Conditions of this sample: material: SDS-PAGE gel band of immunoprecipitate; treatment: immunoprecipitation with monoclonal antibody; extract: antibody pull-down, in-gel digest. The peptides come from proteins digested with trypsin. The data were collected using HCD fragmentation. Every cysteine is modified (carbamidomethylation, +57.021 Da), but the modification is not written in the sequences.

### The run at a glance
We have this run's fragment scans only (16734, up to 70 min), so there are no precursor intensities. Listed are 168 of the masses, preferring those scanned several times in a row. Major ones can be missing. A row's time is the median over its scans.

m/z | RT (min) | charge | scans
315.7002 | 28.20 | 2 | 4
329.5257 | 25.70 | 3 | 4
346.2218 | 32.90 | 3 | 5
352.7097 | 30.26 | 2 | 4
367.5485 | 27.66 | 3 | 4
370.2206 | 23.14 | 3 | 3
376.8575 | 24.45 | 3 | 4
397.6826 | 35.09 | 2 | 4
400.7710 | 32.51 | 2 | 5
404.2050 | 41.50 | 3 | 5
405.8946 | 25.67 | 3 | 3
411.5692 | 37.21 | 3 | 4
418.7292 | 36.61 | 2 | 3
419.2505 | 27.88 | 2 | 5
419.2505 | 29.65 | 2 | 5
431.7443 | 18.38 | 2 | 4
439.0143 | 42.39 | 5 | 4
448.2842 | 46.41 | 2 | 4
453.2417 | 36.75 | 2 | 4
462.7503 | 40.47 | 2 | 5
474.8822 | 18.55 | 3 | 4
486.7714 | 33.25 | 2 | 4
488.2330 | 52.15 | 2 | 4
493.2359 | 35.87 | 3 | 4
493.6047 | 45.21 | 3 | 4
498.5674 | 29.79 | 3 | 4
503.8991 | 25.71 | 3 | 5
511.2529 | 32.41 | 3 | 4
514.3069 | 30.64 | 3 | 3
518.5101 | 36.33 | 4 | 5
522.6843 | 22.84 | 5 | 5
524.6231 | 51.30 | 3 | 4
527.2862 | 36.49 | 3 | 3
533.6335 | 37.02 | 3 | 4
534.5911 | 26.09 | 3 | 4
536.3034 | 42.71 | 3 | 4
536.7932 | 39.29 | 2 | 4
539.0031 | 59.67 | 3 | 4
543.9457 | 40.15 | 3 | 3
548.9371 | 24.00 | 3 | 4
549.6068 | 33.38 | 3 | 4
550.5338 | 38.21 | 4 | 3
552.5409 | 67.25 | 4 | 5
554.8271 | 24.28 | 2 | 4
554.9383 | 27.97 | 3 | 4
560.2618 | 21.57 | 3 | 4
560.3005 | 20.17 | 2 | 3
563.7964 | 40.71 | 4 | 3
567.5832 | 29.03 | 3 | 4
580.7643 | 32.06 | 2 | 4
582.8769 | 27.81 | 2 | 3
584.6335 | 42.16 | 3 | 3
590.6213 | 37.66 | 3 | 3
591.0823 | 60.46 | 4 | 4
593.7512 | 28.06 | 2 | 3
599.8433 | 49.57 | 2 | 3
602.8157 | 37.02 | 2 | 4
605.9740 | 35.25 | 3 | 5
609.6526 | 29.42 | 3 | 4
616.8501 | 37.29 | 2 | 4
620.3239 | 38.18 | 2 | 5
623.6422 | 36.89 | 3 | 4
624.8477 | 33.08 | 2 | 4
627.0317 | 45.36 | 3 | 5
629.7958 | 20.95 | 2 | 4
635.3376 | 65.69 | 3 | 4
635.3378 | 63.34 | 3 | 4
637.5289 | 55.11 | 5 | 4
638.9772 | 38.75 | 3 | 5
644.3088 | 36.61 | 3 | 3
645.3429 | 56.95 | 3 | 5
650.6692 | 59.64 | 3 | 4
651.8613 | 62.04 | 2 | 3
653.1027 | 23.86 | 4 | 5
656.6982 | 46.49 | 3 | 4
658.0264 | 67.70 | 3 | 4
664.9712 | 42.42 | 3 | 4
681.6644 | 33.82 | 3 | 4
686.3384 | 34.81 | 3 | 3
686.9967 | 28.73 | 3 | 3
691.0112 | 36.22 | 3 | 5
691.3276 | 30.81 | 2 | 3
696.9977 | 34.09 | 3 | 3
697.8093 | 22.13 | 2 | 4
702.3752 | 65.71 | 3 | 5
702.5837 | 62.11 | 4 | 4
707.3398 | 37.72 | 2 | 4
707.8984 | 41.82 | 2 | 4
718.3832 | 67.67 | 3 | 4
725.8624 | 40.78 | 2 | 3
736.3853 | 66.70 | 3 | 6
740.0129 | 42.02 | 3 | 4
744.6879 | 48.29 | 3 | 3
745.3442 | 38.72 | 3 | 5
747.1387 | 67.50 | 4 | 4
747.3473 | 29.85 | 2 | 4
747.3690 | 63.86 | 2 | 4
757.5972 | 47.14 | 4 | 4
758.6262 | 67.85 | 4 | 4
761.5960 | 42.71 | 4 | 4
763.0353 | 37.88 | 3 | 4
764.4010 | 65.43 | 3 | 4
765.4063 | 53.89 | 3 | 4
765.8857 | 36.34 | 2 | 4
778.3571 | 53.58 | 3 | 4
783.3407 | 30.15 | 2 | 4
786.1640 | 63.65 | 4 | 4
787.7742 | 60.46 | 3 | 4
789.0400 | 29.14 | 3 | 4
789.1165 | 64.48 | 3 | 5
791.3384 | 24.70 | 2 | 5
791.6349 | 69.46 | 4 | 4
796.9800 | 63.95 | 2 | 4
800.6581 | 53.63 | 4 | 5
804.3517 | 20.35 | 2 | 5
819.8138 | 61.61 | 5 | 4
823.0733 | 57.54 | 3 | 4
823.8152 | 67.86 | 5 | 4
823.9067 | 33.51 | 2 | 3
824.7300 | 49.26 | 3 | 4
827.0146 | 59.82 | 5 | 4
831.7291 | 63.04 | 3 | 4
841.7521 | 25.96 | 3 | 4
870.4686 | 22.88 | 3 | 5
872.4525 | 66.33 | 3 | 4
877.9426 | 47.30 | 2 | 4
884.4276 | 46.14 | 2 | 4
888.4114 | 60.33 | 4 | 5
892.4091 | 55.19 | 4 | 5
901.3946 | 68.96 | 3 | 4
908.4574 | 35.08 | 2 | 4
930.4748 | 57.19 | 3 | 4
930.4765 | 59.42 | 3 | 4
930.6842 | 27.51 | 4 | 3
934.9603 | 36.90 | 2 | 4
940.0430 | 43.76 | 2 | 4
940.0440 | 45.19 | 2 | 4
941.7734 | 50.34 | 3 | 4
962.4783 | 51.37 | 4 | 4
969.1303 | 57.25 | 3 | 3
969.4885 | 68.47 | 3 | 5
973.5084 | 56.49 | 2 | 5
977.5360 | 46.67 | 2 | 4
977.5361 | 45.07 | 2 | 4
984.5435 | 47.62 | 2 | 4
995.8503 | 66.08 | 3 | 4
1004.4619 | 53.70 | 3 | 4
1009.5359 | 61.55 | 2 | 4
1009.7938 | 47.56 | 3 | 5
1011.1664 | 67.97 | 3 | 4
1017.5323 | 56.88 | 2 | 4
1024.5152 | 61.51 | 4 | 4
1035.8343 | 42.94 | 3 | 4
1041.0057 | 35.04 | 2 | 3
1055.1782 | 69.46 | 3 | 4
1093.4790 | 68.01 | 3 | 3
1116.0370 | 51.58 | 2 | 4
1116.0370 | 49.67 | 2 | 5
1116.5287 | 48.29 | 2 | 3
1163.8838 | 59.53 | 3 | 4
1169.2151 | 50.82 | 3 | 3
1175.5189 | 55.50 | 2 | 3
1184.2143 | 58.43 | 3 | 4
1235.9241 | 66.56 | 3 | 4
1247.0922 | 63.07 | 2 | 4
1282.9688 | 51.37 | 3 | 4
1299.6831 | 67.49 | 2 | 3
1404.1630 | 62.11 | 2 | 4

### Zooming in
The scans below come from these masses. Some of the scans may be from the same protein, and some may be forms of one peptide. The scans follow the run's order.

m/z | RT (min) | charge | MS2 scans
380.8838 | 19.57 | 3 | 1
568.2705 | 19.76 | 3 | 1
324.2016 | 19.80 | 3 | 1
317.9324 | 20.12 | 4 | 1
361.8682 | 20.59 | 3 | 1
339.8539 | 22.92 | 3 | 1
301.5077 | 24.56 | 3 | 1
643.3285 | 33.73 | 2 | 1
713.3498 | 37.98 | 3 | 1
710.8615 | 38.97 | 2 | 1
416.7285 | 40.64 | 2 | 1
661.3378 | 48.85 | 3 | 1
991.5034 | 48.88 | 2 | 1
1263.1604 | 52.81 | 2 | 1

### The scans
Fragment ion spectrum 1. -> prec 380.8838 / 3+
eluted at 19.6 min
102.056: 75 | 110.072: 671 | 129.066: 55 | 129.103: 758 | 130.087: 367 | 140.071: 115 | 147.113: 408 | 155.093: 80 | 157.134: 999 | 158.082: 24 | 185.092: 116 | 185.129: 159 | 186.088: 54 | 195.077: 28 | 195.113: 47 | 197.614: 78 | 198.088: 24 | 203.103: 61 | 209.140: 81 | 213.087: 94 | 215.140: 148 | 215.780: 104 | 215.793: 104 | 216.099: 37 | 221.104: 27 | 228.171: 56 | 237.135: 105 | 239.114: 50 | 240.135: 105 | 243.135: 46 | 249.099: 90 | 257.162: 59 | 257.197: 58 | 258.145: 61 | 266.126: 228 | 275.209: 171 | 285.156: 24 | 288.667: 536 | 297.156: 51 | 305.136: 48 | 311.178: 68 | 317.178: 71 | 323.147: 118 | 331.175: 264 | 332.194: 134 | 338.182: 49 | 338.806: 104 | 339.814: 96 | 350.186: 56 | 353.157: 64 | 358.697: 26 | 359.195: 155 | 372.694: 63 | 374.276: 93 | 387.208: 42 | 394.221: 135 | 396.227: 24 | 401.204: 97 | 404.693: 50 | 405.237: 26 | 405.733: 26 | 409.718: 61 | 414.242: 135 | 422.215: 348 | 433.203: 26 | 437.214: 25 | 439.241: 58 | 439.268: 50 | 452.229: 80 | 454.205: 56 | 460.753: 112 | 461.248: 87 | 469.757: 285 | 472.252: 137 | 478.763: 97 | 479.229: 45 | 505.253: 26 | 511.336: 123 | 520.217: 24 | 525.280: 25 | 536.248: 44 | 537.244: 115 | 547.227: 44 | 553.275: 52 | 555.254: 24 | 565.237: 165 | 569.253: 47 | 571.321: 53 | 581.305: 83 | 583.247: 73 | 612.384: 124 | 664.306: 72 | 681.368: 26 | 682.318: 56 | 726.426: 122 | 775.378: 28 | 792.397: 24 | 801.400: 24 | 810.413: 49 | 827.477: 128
What it could be:
- ALETNTHVKK | 0.99
Peak labels: 102.06 is imm E; 110.07 is imm H; 129.10 is y1-H2O; 130.09 is y1-NH3; 147.11 is y1; 157.13 is a2; 185.13 is b2; 257.20 is y2-H2O; 275.21 is y2; 338.18 is THV internal; 353.16 is NTH internal; 374.28 is y3; 405.24 is y7-H2O²⁺; 414.24 is y7²⁺; 452.23 is NTHV internal; 454.21 is TNTH internal; 469.76 is y8-H2O²⁺; 478.76 is y8²⁺; 511.34 is y4; 612.38 is y5; 726.43 is y6; 827.48 is y7

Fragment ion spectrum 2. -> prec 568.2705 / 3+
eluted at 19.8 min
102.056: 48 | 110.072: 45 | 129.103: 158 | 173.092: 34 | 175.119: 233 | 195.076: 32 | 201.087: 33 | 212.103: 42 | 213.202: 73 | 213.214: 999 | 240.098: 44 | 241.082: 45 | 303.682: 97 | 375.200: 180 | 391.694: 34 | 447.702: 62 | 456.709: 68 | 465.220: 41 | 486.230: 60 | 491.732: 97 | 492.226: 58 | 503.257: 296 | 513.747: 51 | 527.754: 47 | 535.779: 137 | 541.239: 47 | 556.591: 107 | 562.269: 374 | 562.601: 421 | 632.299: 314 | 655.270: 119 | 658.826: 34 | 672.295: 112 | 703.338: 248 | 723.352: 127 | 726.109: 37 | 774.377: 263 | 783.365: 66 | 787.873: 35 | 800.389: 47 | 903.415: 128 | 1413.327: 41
What it could be:
- QEEREKEAAEQAER | 0.99
Peak labels: 102.06 is imm E; 173.09 is EA-CO internal; 175.12 is y1; 201.09 is EA internal; 240.10 is b2-H2O; 241.08 is b2-NH3; 375.20 is y3; 391.69 is b6-H2O²⁺; 456.71 is b7-NH3²⁺; 465.22 is b7²⁺; 486.23 is y4-NH3; 491.73 is b8-H2O²⁺; 492.23 is b8-NH3²⁺; 503.26 is y4; 562.27 is precursor-H2O³⁺; 562.60 is precursor-NH3³⁺; 632.30 is y5; 655.27 is b5-NH3; 658.83 is y11²⁺; 672.30 is b5; 703.34 is y6; 723.35 is y12²⁺; 774.38 is y7; 783.37 is b6-NH3; 787.87 is y13²⁺; 800.39 is b6; 903.42 is y8

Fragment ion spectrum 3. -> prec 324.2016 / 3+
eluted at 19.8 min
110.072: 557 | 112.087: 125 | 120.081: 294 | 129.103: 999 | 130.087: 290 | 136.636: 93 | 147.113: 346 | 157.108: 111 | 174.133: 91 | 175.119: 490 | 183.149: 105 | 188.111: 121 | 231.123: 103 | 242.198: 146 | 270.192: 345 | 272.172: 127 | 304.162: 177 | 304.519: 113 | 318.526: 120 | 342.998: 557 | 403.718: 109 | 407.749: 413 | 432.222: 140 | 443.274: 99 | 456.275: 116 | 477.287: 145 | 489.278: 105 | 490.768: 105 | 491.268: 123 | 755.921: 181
What it could be:
- RLLRQER | 0.95
Peak labels: 112.09 is imm R-NH3; 157.11 is y1-H2O; 175.12 is y1; 242.20 is a2; 270.19 is b2; 304.16 is y2; 318.53 is precursor-NH3³⁺; 407.75 is y6²⁺; 432.22 is y3

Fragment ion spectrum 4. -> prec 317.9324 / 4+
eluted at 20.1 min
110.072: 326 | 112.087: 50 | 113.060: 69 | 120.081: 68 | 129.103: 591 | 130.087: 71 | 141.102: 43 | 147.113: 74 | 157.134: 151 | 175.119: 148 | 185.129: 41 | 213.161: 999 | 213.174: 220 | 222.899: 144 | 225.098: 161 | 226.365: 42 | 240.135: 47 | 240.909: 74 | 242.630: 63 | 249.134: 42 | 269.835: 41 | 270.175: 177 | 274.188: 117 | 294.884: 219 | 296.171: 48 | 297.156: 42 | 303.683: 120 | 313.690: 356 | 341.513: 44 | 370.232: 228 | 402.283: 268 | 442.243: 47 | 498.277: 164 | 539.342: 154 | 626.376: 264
What it could be:
- GKEGSALSHVRK | 0.90
Peak labels: 110.07 is imm H; 112.09 is imm R-NH3; 129.10 is y1-H2O; 130.09 is y1-NH3; 147.11 is y1; 270.18 is y4²⁺; 297.16 is b3-H2O; 313.69 is y5²⁺; 370.23 is y6²⁺; 402.28 is y3; 539.34 is y4; 626.38 is y5

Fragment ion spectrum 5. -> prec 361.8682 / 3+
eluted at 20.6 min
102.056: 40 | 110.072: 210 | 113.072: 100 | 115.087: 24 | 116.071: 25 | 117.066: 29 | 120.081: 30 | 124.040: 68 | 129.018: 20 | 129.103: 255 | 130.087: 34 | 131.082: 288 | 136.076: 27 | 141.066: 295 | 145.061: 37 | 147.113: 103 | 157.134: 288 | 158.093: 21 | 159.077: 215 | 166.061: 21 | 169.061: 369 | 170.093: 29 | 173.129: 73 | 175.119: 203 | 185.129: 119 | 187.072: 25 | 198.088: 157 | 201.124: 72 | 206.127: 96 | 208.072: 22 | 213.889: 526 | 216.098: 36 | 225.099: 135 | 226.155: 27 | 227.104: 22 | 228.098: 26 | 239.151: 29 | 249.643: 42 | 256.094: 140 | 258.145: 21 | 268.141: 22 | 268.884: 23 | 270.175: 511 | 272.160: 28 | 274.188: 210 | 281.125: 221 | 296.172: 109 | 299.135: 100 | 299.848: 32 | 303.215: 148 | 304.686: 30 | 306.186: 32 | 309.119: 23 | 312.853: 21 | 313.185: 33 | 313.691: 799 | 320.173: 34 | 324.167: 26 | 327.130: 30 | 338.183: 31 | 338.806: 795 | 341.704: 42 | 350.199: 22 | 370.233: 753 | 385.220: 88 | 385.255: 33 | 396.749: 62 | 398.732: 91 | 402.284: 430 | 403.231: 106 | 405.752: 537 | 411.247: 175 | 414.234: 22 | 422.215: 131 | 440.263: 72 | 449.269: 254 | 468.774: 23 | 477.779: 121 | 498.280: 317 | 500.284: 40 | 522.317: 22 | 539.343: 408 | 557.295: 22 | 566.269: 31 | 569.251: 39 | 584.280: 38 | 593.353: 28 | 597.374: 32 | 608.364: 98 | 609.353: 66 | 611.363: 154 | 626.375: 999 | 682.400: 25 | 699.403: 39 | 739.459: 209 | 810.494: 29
Relative to scan 4, this peptide measures about 185.12 Da lighter. Shared peaks include that scan's y1, y3, y4, y4²⁺, y5, y5²⁺ and y6²⁺.
What it could be:
- EGSALSHVRK | 0.99
Peak labels: 102.06 is a1; 110.07 is imm H; 117.07 is GS-CO internal; 129.10 is y1-H2O; 130.09 is y1-NH3; 145.06 is GS internal; 147.11 is y1; 157.13 is AL-CO internal; 159.08 is a2; 169.06 is b2-H2O; 173.13 is LS-CO internal; 185.13 is AL internal; 187.07 is b2; 198.09 is GSA-H2O internal; 201.12 is LS internal; 216.10 is GSA internal; 225.10 is SH internal; 256.09 is b3-H2O; 270.18 is y4²⁺; 272.16 is SAL internal; 299.85 is y8³⁺; 303.22 is y2; 304.69 is y5-H2O²⁺; 313.69 is y5²⁺; 320.17 is LSH-H2O internal; 324.17 is SHV internal; 327.13 is b4-H2O; 338.18 is LSH internal; 370.23 is y6²⁺; 385.26 is y3-NH3; 396.75 is y7-H2O²⁺; 402.28 is y3; 405.75 is y7²⁺; 440.26 is y8-H2O²⁺; 449.27 is y8²⁺; 468.77 is y9-H2O²⁺; 477.78 is y9²⁺; 522.32 is y4-NH3; 539.34 is y4; 608.36 is y5-H2O; 609.35 is y5-NH3; 626.38 is y5; 739.46 is y6; 810.49 is y7

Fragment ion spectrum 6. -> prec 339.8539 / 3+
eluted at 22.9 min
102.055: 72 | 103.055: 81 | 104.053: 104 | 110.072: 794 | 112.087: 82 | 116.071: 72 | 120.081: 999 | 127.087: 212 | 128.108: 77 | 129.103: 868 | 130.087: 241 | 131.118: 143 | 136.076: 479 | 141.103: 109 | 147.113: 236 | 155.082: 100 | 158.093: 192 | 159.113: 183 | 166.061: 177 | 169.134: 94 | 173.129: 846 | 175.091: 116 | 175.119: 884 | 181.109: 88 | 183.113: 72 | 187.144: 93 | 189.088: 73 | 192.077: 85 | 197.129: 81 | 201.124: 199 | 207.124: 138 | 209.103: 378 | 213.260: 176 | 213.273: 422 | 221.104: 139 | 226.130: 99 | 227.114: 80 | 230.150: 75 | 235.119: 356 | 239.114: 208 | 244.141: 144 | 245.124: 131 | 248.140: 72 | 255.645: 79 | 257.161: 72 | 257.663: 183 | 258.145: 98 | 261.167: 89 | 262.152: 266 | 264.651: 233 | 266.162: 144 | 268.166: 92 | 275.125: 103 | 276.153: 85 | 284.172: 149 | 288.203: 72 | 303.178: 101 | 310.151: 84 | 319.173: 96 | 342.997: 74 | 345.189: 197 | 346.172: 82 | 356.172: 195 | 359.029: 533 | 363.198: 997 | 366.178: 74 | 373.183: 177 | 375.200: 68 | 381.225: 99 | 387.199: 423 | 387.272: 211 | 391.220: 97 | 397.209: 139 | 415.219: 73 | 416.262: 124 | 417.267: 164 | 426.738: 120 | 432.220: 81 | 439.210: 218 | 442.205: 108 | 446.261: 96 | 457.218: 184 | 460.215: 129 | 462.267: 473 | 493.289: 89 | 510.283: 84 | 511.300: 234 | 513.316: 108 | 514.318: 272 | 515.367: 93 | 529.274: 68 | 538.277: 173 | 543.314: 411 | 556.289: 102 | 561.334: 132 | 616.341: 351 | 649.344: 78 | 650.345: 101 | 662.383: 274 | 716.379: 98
What it could be:
- FAHTVVTSR | 0.99
Peak labels: 110.07 is imm H; 112.09 is imm R-NH3; 120.08 is imm F; 158.09 is y1-NH3; 175.12 is y1; 244.14 is y2-H2O; 245.12 is y2-NH3; 262.15 is y2; 310.15 is AHT internal; 319.17 is b6-H2O²⁺; 345.19 is y3-H2O; 346.17 is y3-NH3; 356.17 is b3; 363.20 is y3; 391.22 is y7-H2O²⁺; 426.74 is y8-H2O²⁺; 439.21 is b4-H2O; 457.22 is b4; 462.27 is y4; 538.28 is b5-H2O; 556.29 is b5; 561.33 is y5; 662.38 is y6

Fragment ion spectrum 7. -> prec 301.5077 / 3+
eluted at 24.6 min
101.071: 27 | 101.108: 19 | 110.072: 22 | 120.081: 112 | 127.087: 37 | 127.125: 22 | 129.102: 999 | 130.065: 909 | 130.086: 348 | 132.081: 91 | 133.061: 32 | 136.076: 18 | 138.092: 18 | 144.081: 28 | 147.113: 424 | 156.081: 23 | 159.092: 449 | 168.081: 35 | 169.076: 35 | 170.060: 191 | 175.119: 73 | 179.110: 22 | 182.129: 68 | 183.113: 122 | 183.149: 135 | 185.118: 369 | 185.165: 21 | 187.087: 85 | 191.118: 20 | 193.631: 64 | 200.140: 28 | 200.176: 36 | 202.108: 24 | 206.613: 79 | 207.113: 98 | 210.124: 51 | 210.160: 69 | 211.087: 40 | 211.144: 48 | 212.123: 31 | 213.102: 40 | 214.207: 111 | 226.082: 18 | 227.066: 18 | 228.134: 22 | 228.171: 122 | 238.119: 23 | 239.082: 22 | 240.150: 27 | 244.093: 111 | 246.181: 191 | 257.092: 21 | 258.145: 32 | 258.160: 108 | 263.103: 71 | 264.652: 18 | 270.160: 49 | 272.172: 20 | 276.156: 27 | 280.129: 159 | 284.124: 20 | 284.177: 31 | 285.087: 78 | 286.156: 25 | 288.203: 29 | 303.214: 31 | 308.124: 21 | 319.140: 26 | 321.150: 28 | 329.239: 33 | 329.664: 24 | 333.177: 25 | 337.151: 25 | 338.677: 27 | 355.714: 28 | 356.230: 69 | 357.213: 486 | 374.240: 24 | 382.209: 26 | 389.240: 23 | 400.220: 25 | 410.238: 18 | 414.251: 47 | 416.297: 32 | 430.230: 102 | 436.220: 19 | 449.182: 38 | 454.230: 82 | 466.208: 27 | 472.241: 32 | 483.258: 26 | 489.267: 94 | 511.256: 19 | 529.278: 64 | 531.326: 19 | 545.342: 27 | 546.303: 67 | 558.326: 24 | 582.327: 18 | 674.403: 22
What it could be:
- KVWDQVK | 0.95
Peak labels: 101.07 is imm Q; 101.11 is a1; 129.10 is y1-H2O; 130.09 is y1-NH3; 147.11 is y1; 159.09 is imm W; 179.11 is y3-NH3²⁺; 200.18 is a2; 210.16 is b2-H2O; 211.14 is b2-NH3; 228.17 is b2; 246.18 is y2; 329.66 is y5-NH3²⁺; 356.23 is y3-H2O; 357.21 is y3-NH3; 374.24 is y3; 414.25 is b3; 472.24 is y4-NH3; 489.27 is y4; 529.28 is b4

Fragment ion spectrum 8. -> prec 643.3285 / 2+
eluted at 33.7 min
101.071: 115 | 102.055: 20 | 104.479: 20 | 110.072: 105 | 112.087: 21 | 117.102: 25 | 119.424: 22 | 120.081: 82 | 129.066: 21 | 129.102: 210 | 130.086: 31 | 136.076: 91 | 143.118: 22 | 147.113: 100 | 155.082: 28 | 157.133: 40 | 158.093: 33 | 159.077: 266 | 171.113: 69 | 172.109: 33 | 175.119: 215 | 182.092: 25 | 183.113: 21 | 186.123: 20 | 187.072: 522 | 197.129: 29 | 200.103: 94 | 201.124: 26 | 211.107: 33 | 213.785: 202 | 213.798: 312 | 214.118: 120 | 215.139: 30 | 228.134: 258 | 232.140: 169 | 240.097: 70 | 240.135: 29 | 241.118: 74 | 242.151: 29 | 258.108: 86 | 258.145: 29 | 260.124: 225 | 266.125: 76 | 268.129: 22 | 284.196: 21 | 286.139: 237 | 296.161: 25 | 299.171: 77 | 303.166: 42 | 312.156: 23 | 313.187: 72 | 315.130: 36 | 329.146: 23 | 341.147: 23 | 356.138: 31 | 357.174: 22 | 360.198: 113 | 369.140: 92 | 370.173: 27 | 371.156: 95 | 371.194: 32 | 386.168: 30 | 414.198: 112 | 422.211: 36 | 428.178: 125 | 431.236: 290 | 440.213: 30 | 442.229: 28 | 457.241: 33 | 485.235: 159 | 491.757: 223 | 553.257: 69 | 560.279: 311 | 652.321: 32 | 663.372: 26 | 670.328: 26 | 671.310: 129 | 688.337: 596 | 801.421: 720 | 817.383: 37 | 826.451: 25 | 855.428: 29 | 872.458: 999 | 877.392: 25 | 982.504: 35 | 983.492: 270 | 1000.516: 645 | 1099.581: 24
What it could be:
- DAVQALQEAQGR | 0.99
Peak labels: 101.07 is imm Q; 102.06 is imm E; 112.09 is imm R-NH3; 143.12 is AV-CO internal; 158.09 is y1-NH3; 159.08 is a2; 171.11 is AV internal; 172.11 is QA-CO internal; 175.12 is y1; 187.07 is b2; 200.10 is QA internal; 228.13 is VQ internal; 232.14 is y2; 240.10 is QE-H2O internal; 242.15 is LQ internal; 258.11 is QE internal; 258.15 is a3; 268.13 is b3-H2O; 286.14 is b3; 299.17 is AVQ internal; 313.19 is QAL internal; 329.15 is QEA internal; 360.20 is y3; 371.19 is LQE internal; 386.17 is EAQG internal; 414.20 is b4; 431.24 is y4; 442.23 is ALQE internal; 457.24 is a5; 485.24 is b5; 491.76 is y9-H2O²⁺; 560.28 is y5; 670.33 is y6-H2O; 671.31 is y6-NH3; 688.34 is y6; 801.42 is y7; 855.43 is b8; 872.46 is y8; 982.50 is y9-H2O; 983.49 is y9-NH3; 1000.52 is y9; 1099.58 is y10

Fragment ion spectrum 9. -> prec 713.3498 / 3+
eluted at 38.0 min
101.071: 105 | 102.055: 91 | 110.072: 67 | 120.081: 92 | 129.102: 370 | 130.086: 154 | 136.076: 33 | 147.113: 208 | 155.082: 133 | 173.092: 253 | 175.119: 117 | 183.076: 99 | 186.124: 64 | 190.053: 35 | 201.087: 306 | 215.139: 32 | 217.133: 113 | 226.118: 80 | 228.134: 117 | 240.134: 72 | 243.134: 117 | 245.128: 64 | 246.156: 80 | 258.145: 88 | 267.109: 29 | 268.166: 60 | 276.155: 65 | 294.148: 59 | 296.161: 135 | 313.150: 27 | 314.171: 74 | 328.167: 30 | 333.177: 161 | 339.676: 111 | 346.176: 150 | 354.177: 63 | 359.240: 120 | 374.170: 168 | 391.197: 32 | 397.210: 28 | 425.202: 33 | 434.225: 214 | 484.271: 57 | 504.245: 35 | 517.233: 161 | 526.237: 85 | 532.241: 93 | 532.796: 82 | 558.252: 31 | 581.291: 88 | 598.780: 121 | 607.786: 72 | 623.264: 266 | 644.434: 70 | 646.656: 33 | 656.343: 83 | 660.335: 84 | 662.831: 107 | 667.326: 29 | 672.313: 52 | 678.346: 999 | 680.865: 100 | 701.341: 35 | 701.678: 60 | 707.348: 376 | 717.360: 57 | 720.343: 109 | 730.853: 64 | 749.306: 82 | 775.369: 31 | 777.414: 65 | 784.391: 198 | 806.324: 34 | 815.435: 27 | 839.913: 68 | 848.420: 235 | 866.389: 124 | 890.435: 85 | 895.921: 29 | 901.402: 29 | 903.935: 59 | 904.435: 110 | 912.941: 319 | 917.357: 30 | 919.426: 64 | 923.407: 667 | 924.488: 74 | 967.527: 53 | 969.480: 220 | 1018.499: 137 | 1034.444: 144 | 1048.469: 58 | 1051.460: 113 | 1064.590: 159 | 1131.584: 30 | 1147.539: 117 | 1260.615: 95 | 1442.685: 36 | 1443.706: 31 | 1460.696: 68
What it could be:
- EALEQKDREDFVPFTGEK | 0.99
Peak labels: 101.07 is imm Q; 102.06 is a1; 120.08 is imm F; 129.10 is y1-H2O; 130.09 is y1-NH3; 147.11 is y1; 173.09 is a2; 183.08 is b2-H2O; 201.09 is b2; 215.14 is LE-CO internal; 217.13 is PF-CO internal; 243.13 is LE internal; 245.13 is PF internal; 258.15 is y2-H2O; 276.16 is y2; 296.16 is b3-H2O; 314.17 is b3; 328.17 is PFT-H2O internal; 333.18 is y3; 339.68 is y6²⁺; 346.18 is PFT internal; 425.20 is b4-H2O; 434.23 is y4; 532.24 is PFTGE internal; 581.29 is y5; 598.78 is b10-H2O²⁺; 607.79 is b10²⁺; 646.66 is y16³⁺; 660.34 is y6-H2O; 662.83 is y11²⁺; 672.31 is b11-H2O²⁺; 678.35 is y6; 707.35 is precursor-H2O³⁺; 720.34 is y12²⁺; 730.85 is b12²⁺; 777.41 is y7; 784.39 is y13²⁺; 839.91 is y14-NH3²⁺; 848.42 is y14²⁺; 903.94 is y15-H2O²⁺; 904.44 is y15-NH3²⁺; 912.94 is y15²⁺; 924.49 is y8; 969.48 is y16²⁺; 1442.69 is b12-H2O; 1460.70 is b12

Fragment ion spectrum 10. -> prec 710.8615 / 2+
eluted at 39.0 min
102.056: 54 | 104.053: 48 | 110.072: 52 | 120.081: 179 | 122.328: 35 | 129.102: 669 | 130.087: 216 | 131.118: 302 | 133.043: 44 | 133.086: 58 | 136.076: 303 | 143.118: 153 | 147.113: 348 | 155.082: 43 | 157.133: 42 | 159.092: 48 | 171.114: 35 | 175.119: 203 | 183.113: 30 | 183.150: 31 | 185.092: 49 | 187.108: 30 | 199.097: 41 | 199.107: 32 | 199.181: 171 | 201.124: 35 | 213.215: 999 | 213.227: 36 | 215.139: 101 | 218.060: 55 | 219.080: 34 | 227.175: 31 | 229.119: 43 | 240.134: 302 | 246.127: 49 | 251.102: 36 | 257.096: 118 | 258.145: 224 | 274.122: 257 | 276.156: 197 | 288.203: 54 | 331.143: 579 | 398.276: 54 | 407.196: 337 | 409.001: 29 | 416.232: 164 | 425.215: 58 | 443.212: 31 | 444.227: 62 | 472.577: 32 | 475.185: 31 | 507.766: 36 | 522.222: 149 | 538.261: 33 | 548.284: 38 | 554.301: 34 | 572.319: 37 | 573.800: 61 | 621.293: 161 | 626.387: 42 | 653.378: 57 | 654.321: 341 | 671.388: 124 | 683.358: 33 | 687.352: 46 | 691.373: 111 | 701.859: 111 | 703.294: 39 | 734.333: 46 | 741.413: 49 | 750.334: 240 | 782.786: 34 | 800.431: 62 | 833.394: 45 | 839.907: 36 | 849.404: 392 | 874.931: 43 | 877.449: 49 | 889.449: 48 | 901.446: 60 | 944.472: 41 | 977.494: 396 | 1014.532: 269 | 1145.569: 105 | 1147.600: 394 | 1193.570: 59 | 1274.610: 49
What it could be:
- LCGLKVEVDMEK | 0.99
Peak labels: 102.06 is imm E; 104.05 is imm M; 129.10 is y1-H2O; 130.09 is y1-NH3; 133.04 is imm C(cam); 143.12 is GL-CO internal; 147.11 is y1; 171.11 is GL internal; 201.12 is VE-CO internal; 218.06 is CG internal; 229.12 is VE internal; 246.13 is a2; 258.15 is y2-H2O; 274.12 is b2; 276.16 is y2; 331.14 is b3; 398.28 is GLKV internal; 407.20 is y3; 416.23 is a4; 443.21 is VEVD internal; 444.23 is b4; 475.19 is EVDM internal; 507.77 is b9²⁺; 522.22 is y4; 572.32 is b5; 621.29 is y5; 653.38 is b6-H2O; 654.32 is y11²⁺; 671.39 is b6; 701.86 is precursor-H2O²⁺; 750.33 is y6; 800.43 is b7; 849.40 is y7; 977.49 is y8; 1014.53 is b9; 1145.57 is b10; 1147.60 is y10; 1274.61 is b11

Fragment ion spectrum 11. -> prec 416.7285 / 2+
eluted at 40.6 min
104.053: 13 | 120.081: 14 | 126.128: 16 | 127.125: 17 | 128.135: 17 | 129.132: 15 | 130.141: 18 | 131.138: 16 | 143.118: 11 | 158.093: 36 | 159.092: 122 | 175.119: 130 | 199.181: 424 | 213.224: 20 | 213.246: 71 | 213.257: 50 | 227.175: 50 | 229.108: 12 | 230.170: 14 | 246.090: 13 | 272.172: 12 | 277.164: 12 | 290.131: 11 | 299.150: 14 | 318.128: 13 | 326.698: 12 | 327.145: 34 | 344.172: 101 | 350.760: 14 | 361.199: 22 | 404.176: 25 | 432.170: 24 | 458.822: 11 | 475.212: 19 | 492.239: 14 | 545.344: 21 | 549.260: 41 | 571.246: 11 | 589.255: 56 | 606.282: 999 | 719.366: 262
What it could be:
- IIGGMWR | 0.99
Peak labels: 104.05 is imm M; 158.09 is y1-NH3; 159.09 is imm W; 175.12 is y1; 199.18 is a2; 227.18 is b2; 246.09 is GGM internal; 290.13 is MW-CO internal; 318.13 is MW internal; 344.17 is y2-NH3; 361.20 is y2; 432.17 is GGMW internal; 475.21 is y3-NH3; 492.24 is y3; 549.26 is y4; 589.26 is y5-NH3; 606.28 is y5; 719.37 is y6

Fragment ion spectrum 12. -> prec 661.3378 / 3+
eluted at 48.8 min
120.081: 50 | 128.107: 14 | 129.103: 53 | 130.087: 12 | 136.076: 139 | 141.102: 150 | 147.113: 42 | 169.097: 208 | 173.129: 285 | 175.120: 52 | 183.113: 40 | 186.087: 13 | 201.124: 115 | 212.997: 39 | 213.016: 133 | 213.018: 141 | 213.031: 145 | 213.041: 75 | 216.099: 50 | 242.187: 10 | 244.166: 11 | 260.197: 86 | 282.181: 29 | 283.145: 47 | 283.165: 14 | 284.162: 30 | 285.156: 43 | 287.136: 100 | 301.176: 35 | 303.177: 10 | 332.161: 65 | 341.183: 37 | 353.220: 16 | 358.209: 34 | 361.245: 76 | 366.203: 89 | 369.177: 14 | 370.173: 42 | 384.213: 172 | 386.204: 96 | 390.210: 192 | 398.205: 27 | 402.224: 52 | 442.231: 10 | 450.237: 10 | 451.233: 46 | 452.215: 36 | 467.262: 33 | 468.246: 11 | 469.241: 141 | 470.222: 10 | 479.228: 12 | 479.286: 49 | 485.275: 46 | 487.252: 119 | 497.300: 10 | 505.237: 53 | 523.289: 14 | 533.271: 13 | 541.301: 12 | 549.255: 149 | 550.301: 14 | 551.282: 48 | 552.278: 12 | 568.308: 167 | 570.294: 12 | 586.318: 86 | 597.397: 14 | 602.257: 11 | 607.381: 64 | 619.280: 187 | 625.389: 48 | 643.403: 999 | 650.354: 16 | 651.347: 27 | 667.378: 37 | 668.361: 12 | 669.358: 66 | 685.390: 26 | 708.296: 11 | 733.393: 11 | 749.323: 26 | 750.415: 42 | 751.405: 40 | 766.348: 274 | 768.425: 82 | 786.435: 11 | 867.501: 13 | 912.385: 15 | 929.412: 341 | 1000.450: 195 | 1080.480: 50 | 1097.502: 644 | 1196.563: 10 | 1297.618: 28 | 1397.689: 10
What it could be:
- TVTNAVVTVPAYFNDSQR | 0.99
Peak labels: 120.08 is imm F; 136.08 is imm Y; 141.10 is PA-CO internal; 169.10 is PA internal; 173.13 is a2; 175.12 is y1; 183.11 is b2-H2O; 186.09 is NA internal; 201.12 is b2; 216.10 is TN internal; 284.16 is b3-H2O; 285.16 is NAV internal; 287.14 is TNA internal; 303.18 is y2; 332.16 is PAY internal; 386.20 is VTNA internal; 390.21 is y3; 398.21 is b4-H2O; 469.24 is b5-H2O; 470.22 is b5-NH3; 479.23 is PAYF internal; 487.25 is b5; 505.24 is y4; 549.26 is y9²⁺; 568.31 is b6-H2O; 586.32 is b6; 602.26 is y5-NH3; 619.28 is y5; 667.38 is b7-H2O; 668.36 is b7-NH3; 685.39 is b7; 708.30 is PAYFND internal; 749.32 is y6-NH3; 766.35 is y6; 768.43 is b8-H2O; 786.44 is b8; 867.50 is b9-H2O; 912.39 is y7-NH3; 929.41 is y7; 1000.45 is y8; 1080.48 is y9-NH3; 1097.50 is y9; 1196.56 is y10; 1297.62 is y11

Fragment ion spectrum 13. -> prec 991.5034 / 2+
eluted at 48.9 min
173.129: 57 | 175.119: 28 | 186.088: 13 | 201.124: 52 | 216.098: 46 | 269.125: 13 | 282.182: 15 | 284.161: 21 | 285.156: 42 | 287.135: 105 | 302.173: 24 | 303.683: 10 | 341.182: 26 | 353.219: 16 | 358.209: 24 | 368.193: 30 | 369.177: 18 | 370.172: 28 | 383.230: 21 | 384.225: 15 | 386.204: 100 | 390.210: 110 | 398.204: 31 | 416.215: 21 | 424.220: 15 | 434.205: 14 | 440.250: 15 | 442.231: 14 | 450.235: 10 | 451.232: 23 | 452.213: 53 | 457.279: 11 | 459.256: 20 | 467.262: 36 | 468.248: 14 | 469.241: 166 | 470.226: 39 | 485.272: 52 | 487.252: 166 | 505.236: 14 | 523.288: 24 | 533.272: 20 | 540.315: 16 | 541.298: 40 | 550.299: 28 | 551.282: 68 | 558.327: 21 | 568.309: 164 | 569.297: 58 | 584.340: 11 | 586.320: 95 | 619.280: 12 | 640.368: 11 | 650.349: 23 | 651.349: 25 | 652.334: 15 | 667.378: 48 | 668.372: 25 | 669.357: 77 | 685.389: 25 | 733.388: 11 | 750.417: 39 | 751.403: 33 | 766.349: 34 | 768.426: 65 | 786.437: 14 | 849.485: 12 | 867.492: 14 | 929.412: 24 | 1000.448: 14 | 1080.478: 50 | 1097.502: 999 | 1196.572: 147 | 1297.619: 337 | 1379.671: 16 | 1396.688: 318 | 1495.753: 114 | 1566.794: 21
Same neutral mass as scan 12, in a different charge state and at about the same time. Shared peaks include scan 12's y4, y5, y6, y7, y8, y9, y10 and y11.
What it could be:
- TVTNAVVTVPAYFNDSQR | 0.99
Peak labels: 173.13 is a2; 175.12 is y1; 186.09 is NA internal; 201.12 is b2; 216.10 is TN internal; 269.13 is TNA-H2O internal; 284.16 is b3-H2O; 285.16 is NAV internal; 287.14 is TNA internal; 302.17 is b3; 384.23 is NAVV internal; 386.20 is VTNA internal; 390.21 is y3; 398.20 is b4-H2O; 416.22 is b4; 459.26 is a5; 469.24 is b5-H2O; 470.23 is b5-NH3; 487.25 is b5; 505.24 is y4; 558.33 is a6; 568.31 is b6-H2O; 569.30 is b6-NH3; 586.32 is b6; 619.28 is y5; 667.38 is b7-H2O; 685.39 is b7; 766.35 is y6; 768.43 is b8-H2O; 786.44 is b8; 867.49 is b9-H2O; 929.41 is y7; 1000.45 is y8; 1080.48 is y9-NH3; 1097.50 is y9; 1196.57 is y10; 1297.62 is y11; 1379.67 is y12-NH3; 1396.69 is y12; 1495.75 is y13; 1566.79 is y14

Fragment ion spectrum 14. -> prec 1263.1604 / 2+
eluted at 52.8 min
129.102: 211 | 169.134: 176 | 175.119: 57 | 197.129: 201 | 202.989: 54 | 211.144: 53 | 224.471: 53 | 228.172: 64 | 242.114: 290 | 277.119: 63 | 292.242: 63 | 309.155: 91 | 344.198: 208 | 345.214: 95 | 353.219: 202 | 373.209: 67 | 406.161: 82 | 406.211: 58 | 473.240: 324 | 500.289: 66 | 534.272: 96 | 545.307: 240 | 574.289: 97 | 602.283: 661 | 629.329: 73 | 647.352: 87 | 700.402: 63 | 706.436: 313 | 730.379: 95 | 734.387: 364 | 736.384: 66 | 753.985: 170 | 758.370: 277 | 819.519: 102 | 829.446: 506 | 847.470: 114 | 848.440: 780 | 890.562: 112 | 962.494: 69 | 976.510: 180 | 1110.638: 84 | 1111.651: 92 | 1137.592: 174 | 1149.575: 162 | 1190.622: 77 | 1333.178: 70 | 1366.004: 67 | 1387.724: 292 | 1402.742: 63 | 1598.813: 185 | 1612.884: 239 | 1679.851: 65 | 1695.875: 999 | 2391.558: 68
What it could be: unknown

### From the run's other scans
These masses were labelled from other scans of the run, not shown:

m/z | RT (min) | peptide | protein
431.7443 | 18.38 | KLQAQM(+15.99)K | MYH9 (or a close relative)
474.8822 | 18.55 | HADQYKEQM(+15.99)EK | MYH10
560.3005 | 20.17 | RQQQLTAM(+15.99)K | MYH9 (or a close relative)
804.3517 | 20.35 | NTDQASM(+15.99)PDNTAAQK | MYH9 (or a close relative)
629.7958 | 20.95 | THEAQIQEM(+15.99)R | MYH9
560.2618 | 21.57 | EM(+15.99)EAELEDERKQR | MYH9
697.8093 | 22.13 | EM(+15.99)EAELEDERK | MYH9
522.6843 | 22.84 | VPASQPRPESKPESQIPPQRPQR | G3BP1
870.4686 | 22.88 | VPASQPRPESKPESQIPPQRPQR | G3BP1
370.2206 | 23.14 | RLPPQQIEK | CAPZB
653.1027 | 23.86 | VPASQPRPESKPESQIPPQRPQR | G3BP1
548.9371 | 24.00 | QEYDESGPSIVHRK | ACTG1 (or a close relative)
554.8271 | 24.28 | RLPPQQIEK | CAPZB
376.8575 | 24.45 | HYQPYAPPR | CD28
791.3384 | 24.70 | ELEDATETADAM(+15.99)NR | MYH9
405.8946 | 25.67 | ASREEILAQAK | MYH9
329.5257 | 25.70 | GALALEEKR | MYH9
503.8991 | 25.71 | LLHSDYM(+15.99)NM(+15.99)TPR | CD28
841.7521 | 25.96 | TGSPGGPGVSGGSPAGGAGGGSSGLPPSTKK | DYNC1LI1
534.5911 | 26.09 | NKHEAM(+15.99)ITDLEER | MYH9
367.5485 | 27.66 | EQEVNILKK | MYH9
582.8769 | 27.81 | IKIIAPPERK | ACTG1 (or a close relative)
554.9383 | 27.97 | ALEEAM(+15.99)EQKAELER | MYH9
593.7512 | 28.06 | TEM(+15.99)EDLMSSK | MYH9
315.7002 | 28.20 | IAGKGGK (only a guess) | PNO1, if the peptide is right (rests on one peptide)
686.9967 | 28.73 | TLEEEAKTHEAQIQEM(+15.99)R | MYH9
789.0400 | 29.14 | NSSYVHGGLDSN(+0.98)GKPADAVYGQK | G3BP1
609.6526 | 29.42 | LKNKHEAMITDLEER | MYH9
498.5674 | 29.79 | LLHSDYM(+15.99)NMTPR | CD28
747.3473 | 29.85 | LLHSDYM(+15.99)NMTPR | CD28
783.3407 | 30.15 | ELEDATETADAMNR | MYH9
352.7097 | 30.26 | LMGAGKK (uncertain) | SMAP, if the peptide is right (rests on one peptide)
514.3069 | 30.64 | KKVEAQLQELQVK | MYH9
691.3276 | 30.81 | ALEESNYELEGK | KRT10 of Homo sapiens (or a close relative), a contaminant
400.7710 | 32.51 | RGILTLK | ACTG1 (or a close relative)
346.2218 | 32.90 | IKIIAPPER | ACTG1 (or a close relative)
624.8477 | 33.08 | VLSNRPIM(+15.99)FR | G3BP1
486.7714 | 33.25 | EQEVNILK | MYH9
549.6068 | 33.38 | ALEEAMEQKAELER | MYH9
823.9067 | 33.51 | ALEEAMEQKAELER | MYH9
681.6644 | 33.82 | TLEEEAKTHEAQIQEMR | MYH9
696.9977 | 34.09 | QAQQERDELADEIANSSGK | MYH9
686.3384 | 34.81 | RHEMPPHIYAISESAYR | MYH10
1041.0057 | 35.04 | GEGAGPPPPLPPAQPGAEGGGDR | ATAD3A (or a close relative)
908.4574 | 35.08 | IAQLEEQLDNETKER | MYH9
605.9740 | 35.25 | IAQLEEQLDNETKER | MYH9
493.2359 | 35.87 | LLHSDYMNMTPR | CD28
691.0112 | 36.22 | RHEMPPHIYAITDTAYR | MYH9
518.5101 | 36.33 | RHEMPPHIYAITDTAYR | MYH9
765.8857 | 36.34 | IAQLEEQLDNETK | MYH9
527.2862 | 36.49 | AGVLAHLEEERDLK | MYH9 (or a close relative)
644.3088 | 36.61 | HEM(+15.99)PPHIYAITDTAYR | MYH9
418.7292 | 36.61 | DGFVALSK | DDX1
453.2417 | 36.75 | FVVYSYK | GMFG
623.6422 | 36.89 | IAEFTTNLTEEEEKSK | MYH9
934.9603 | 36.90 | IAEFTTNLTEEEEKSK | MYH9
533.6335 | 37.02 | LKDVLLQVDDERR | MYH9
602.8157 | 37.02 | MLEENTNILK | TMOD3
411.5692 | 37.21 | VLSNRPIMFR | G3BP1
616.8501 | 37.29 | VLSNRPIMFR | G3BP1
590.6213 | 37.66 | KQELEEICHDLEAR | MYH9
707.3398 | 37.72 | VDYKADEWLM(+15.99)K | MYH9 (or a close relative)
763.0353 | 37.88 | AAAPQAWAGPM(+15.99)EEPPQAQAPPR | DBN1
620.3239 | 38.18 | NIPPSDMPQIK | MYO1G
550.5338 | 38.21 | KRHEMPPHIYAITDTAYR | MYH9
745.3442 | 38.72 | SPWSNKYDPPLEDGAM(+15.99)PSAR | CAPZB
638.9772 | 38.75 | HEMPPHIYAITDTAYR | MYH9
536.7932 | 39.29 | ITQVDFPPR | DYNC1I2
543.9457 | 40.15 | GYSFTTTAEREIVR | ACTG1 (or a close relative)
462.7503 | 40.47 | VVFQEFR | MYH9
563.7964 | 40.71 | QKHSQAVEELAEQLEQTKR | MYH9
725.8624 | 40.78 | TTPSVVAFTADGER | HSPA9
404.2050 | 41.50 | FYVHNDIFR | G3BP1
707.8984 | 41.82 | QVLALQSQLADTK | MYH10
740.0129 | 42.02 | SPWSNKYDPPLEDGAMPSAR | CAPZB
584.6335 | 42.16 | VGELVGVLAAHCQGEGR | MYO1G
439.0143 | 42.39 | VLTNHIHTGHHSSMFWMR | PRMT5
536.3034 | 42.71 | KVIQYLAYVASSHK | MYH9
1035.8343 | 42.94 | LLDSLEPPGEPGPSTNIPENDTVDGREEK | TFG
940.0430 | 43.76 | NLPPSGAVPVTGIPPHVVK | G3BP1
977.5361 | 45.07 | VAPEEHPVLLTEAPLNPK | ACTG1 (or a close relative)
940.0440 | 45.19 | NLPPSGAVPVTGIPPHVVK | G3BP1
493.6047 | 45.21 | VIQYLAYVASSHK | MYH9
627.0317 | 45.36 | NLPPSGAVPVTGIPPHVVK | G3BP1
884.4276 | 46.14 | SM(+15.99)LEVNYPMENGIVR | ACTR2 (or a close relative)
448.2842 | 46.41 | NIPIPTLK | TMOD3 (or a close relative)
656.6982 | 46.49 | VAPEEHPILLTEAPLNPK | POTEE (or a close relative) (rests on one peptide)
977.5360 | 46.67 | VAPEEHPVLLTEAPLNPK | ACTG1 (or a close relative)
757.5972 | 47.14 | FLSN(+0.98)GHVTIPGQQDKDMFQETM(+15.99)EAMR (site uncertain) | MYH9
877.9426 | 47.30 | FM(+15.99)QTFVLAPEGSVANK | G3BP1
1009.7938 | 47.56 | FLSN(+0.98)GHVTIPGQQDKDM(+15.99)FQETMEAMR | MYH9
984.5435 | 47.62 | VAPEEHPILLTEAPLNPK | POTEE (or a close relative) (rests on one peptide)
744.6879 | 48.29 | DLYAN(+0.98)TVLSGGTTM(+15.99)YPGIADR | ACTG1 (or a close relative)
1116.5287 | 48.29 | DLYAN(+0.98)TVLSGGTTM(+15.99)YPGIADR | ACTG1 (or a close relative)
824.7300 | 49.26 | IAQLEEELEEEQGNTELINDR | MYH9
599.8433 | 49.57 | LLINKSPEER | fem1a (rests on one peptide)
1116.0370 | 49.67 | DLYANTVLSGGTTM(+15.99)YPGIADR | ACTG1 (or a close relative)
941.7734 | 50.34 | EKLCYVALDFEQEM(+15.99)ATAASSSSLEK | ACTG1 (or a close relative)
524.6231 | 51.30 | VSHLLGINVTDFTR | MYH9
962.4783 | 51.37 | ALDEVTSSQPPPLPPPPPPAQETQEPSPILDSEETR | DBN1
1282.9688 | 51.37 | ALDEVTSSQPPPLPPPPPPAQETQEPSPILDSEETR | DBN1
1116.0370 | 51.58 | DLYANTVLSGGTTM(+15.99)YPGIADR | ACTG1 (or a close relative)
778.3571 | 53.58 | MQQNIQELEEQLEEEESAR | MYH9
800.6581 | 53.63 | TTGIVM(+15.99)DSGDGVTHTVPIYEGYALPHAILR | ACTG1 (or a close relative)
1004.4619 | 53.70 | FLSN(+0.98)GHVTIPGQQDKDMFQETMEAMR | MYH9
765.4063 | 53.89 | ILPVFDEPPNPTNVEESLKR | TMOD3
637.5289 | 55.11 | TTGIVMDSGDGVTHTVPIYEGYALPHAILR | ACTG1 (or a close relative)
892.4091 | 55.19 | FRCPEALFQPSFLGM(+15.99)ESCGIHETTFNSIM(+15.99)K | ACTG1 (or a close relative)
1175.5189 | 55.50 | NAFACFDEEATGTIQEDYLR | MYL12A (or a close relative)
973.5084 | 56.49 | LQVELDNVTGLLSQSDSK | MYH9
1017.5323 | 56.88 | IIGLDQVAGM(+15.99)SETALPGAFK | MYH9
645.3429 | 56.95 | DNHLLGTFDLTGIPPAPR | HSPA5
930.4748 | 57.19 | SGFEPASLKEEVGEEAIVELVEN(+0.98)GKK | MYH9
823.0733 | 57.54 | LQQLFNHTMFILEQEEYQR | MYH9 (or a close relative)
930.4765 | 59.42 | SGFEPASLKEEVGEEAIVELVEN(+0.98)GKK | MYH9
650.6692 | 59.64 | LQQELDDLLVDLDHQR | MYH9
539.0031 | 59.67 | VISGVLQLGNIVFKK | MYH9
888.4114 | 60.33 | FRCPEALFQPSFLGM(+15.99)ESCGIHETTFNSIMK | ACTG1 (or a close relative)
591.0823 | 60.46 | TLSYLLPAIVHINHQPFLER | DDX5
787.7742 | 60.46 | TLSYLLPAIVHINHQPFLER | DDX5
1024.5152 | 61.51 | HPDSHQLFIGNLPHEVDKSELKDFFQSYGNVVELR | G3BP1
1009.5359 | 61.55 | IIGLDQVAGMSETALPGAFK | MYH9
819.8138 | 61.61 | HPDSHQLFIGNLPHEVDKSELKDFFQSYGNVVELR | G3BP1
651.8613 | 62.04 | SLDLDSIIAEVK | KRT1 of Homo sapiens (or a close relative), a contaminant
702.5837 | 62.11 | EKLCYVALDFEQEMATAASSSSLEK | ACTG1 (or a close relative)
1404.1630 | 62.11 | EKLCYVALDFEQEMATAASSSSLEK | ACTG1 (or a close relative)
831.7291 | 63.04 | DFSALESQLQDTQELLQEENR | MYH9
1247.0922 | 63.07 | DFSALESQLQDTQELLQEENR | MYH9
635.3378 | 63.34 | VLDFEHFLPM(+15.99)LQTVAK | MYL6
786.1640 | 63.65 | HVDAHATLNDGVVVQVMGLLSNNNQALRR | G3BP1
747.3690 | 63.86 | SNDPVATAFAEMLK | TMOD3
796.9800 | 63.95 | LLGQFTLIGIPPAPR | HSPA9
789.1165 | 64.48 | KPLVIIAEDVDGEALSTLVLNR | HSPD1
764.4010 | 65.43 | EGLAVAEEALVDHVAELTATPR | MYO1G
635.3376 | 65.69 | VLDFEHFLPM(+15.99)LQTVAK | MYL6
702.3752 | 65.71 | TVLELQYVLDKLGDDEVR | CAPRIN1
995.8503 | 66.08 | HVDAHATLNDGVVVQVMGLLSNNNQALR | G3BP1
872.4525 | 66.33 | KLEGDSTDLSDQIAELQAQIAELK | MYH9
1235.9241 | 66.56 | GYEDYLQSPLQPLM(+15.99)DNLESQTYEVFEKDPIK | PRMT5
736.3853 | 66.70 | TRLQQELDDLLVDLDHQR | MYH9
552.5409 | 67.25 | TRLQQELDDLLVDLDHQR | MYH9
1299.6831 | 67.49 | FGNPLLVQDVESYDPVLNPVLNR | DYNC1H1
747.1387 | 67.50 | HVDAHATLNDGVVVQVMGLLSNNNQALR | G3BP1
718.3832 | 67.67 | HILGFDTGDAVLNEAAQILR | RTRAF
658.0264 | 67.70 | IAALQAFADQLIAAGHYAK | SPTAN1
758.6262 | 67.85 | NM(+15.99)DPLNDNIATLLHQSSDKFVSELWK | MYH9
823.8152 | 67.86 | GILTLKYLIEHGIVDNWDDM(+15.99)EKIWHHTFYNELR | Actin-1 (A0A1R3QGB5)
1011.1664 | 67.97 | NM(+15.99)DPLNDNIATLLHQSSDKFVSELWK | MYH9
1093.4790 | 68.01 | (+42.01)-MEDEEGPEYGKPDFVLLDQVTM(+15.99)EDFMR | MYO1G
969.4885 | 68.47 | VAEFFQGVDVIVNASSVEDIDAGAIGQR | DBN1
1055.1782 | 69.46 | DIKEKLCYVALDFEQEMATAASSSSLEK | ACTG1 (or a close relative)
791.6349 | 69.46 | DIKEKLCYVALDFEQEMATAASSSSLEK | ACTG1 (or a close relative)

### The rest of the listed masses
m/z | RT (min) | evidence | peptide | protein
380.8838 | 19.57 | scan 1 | ALETNTHVKK | TMOD2
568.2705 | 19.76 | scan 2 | QEEREKEAAEQAER | SMARCE1
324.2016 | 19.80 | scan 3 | RLLRQER | PPP1R9B
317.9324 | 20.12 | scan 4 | GKEGSALSHVRK | LSM12 (or a close relative)
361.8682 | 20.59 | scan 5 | EGSALSHVRK | LSM12 (or a close relative)
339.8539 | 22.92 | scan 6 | FAHTVVTSR | ITIH4
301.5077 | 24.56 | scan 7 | KVWDQVK | SMARCE1
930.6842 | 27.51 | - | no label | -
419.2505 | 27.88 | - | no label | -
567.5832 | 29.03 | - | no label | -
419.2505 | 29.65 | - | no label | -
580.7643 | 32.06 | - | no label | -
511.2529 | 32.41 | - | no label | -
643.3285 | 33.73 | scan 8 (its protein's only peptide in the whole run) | DAVQALQEAQGR | CLEC11A (rests on one peptide)
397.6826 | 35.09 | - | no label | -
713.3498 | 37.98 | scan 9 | EALEQKDREDFVPFTGEK | TMOD2
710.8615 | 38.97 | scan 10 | LCGLKVEVDMEK | SMARCE1
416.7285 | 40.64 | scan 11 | IIGGMWR | SMARCE1
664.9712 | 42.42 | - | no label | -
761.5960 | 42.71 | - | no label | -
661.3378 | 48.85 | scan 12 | TVTNAVVTVPAYFNDSQR | HSPA8
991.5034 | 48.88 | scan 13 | TVTNAVVTVPAYFNDSQR | HSPA8
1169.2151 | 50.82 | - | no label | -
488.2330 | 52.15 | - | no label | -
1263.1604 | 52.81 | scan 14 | no label | -
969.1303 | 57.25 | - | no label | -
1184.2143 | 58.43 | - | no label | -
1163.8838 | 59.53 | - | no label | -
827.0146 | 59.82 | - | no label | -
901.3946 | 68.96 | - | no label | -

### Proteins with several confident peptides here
- Scans 1 and 9: 2 peptides of Tropomodulin-2 (TMOD2, Q9NZR1, Homo sapiens). These scans cover residues 76-93 and 221-230 of its 351 residues.
- Scans 2, 7, 10 and 11: 4 peptides of SWI/SNF-related matrix-associated actin-dependent regulator of chromatin subfamily E member 1 (SMARCE1, Q969G3, Homo sapiens). These scans cover residues 79-85, 99-105, 273-284 and 300-313 of its 411 residues.
- Scans 4 and 5: 2 peptides of Protein LSM12 (LSM12, Q3MHD2, Homo sapiens). These scans cover residues 153-164 of its 195 residues. Each could also come from a close relative.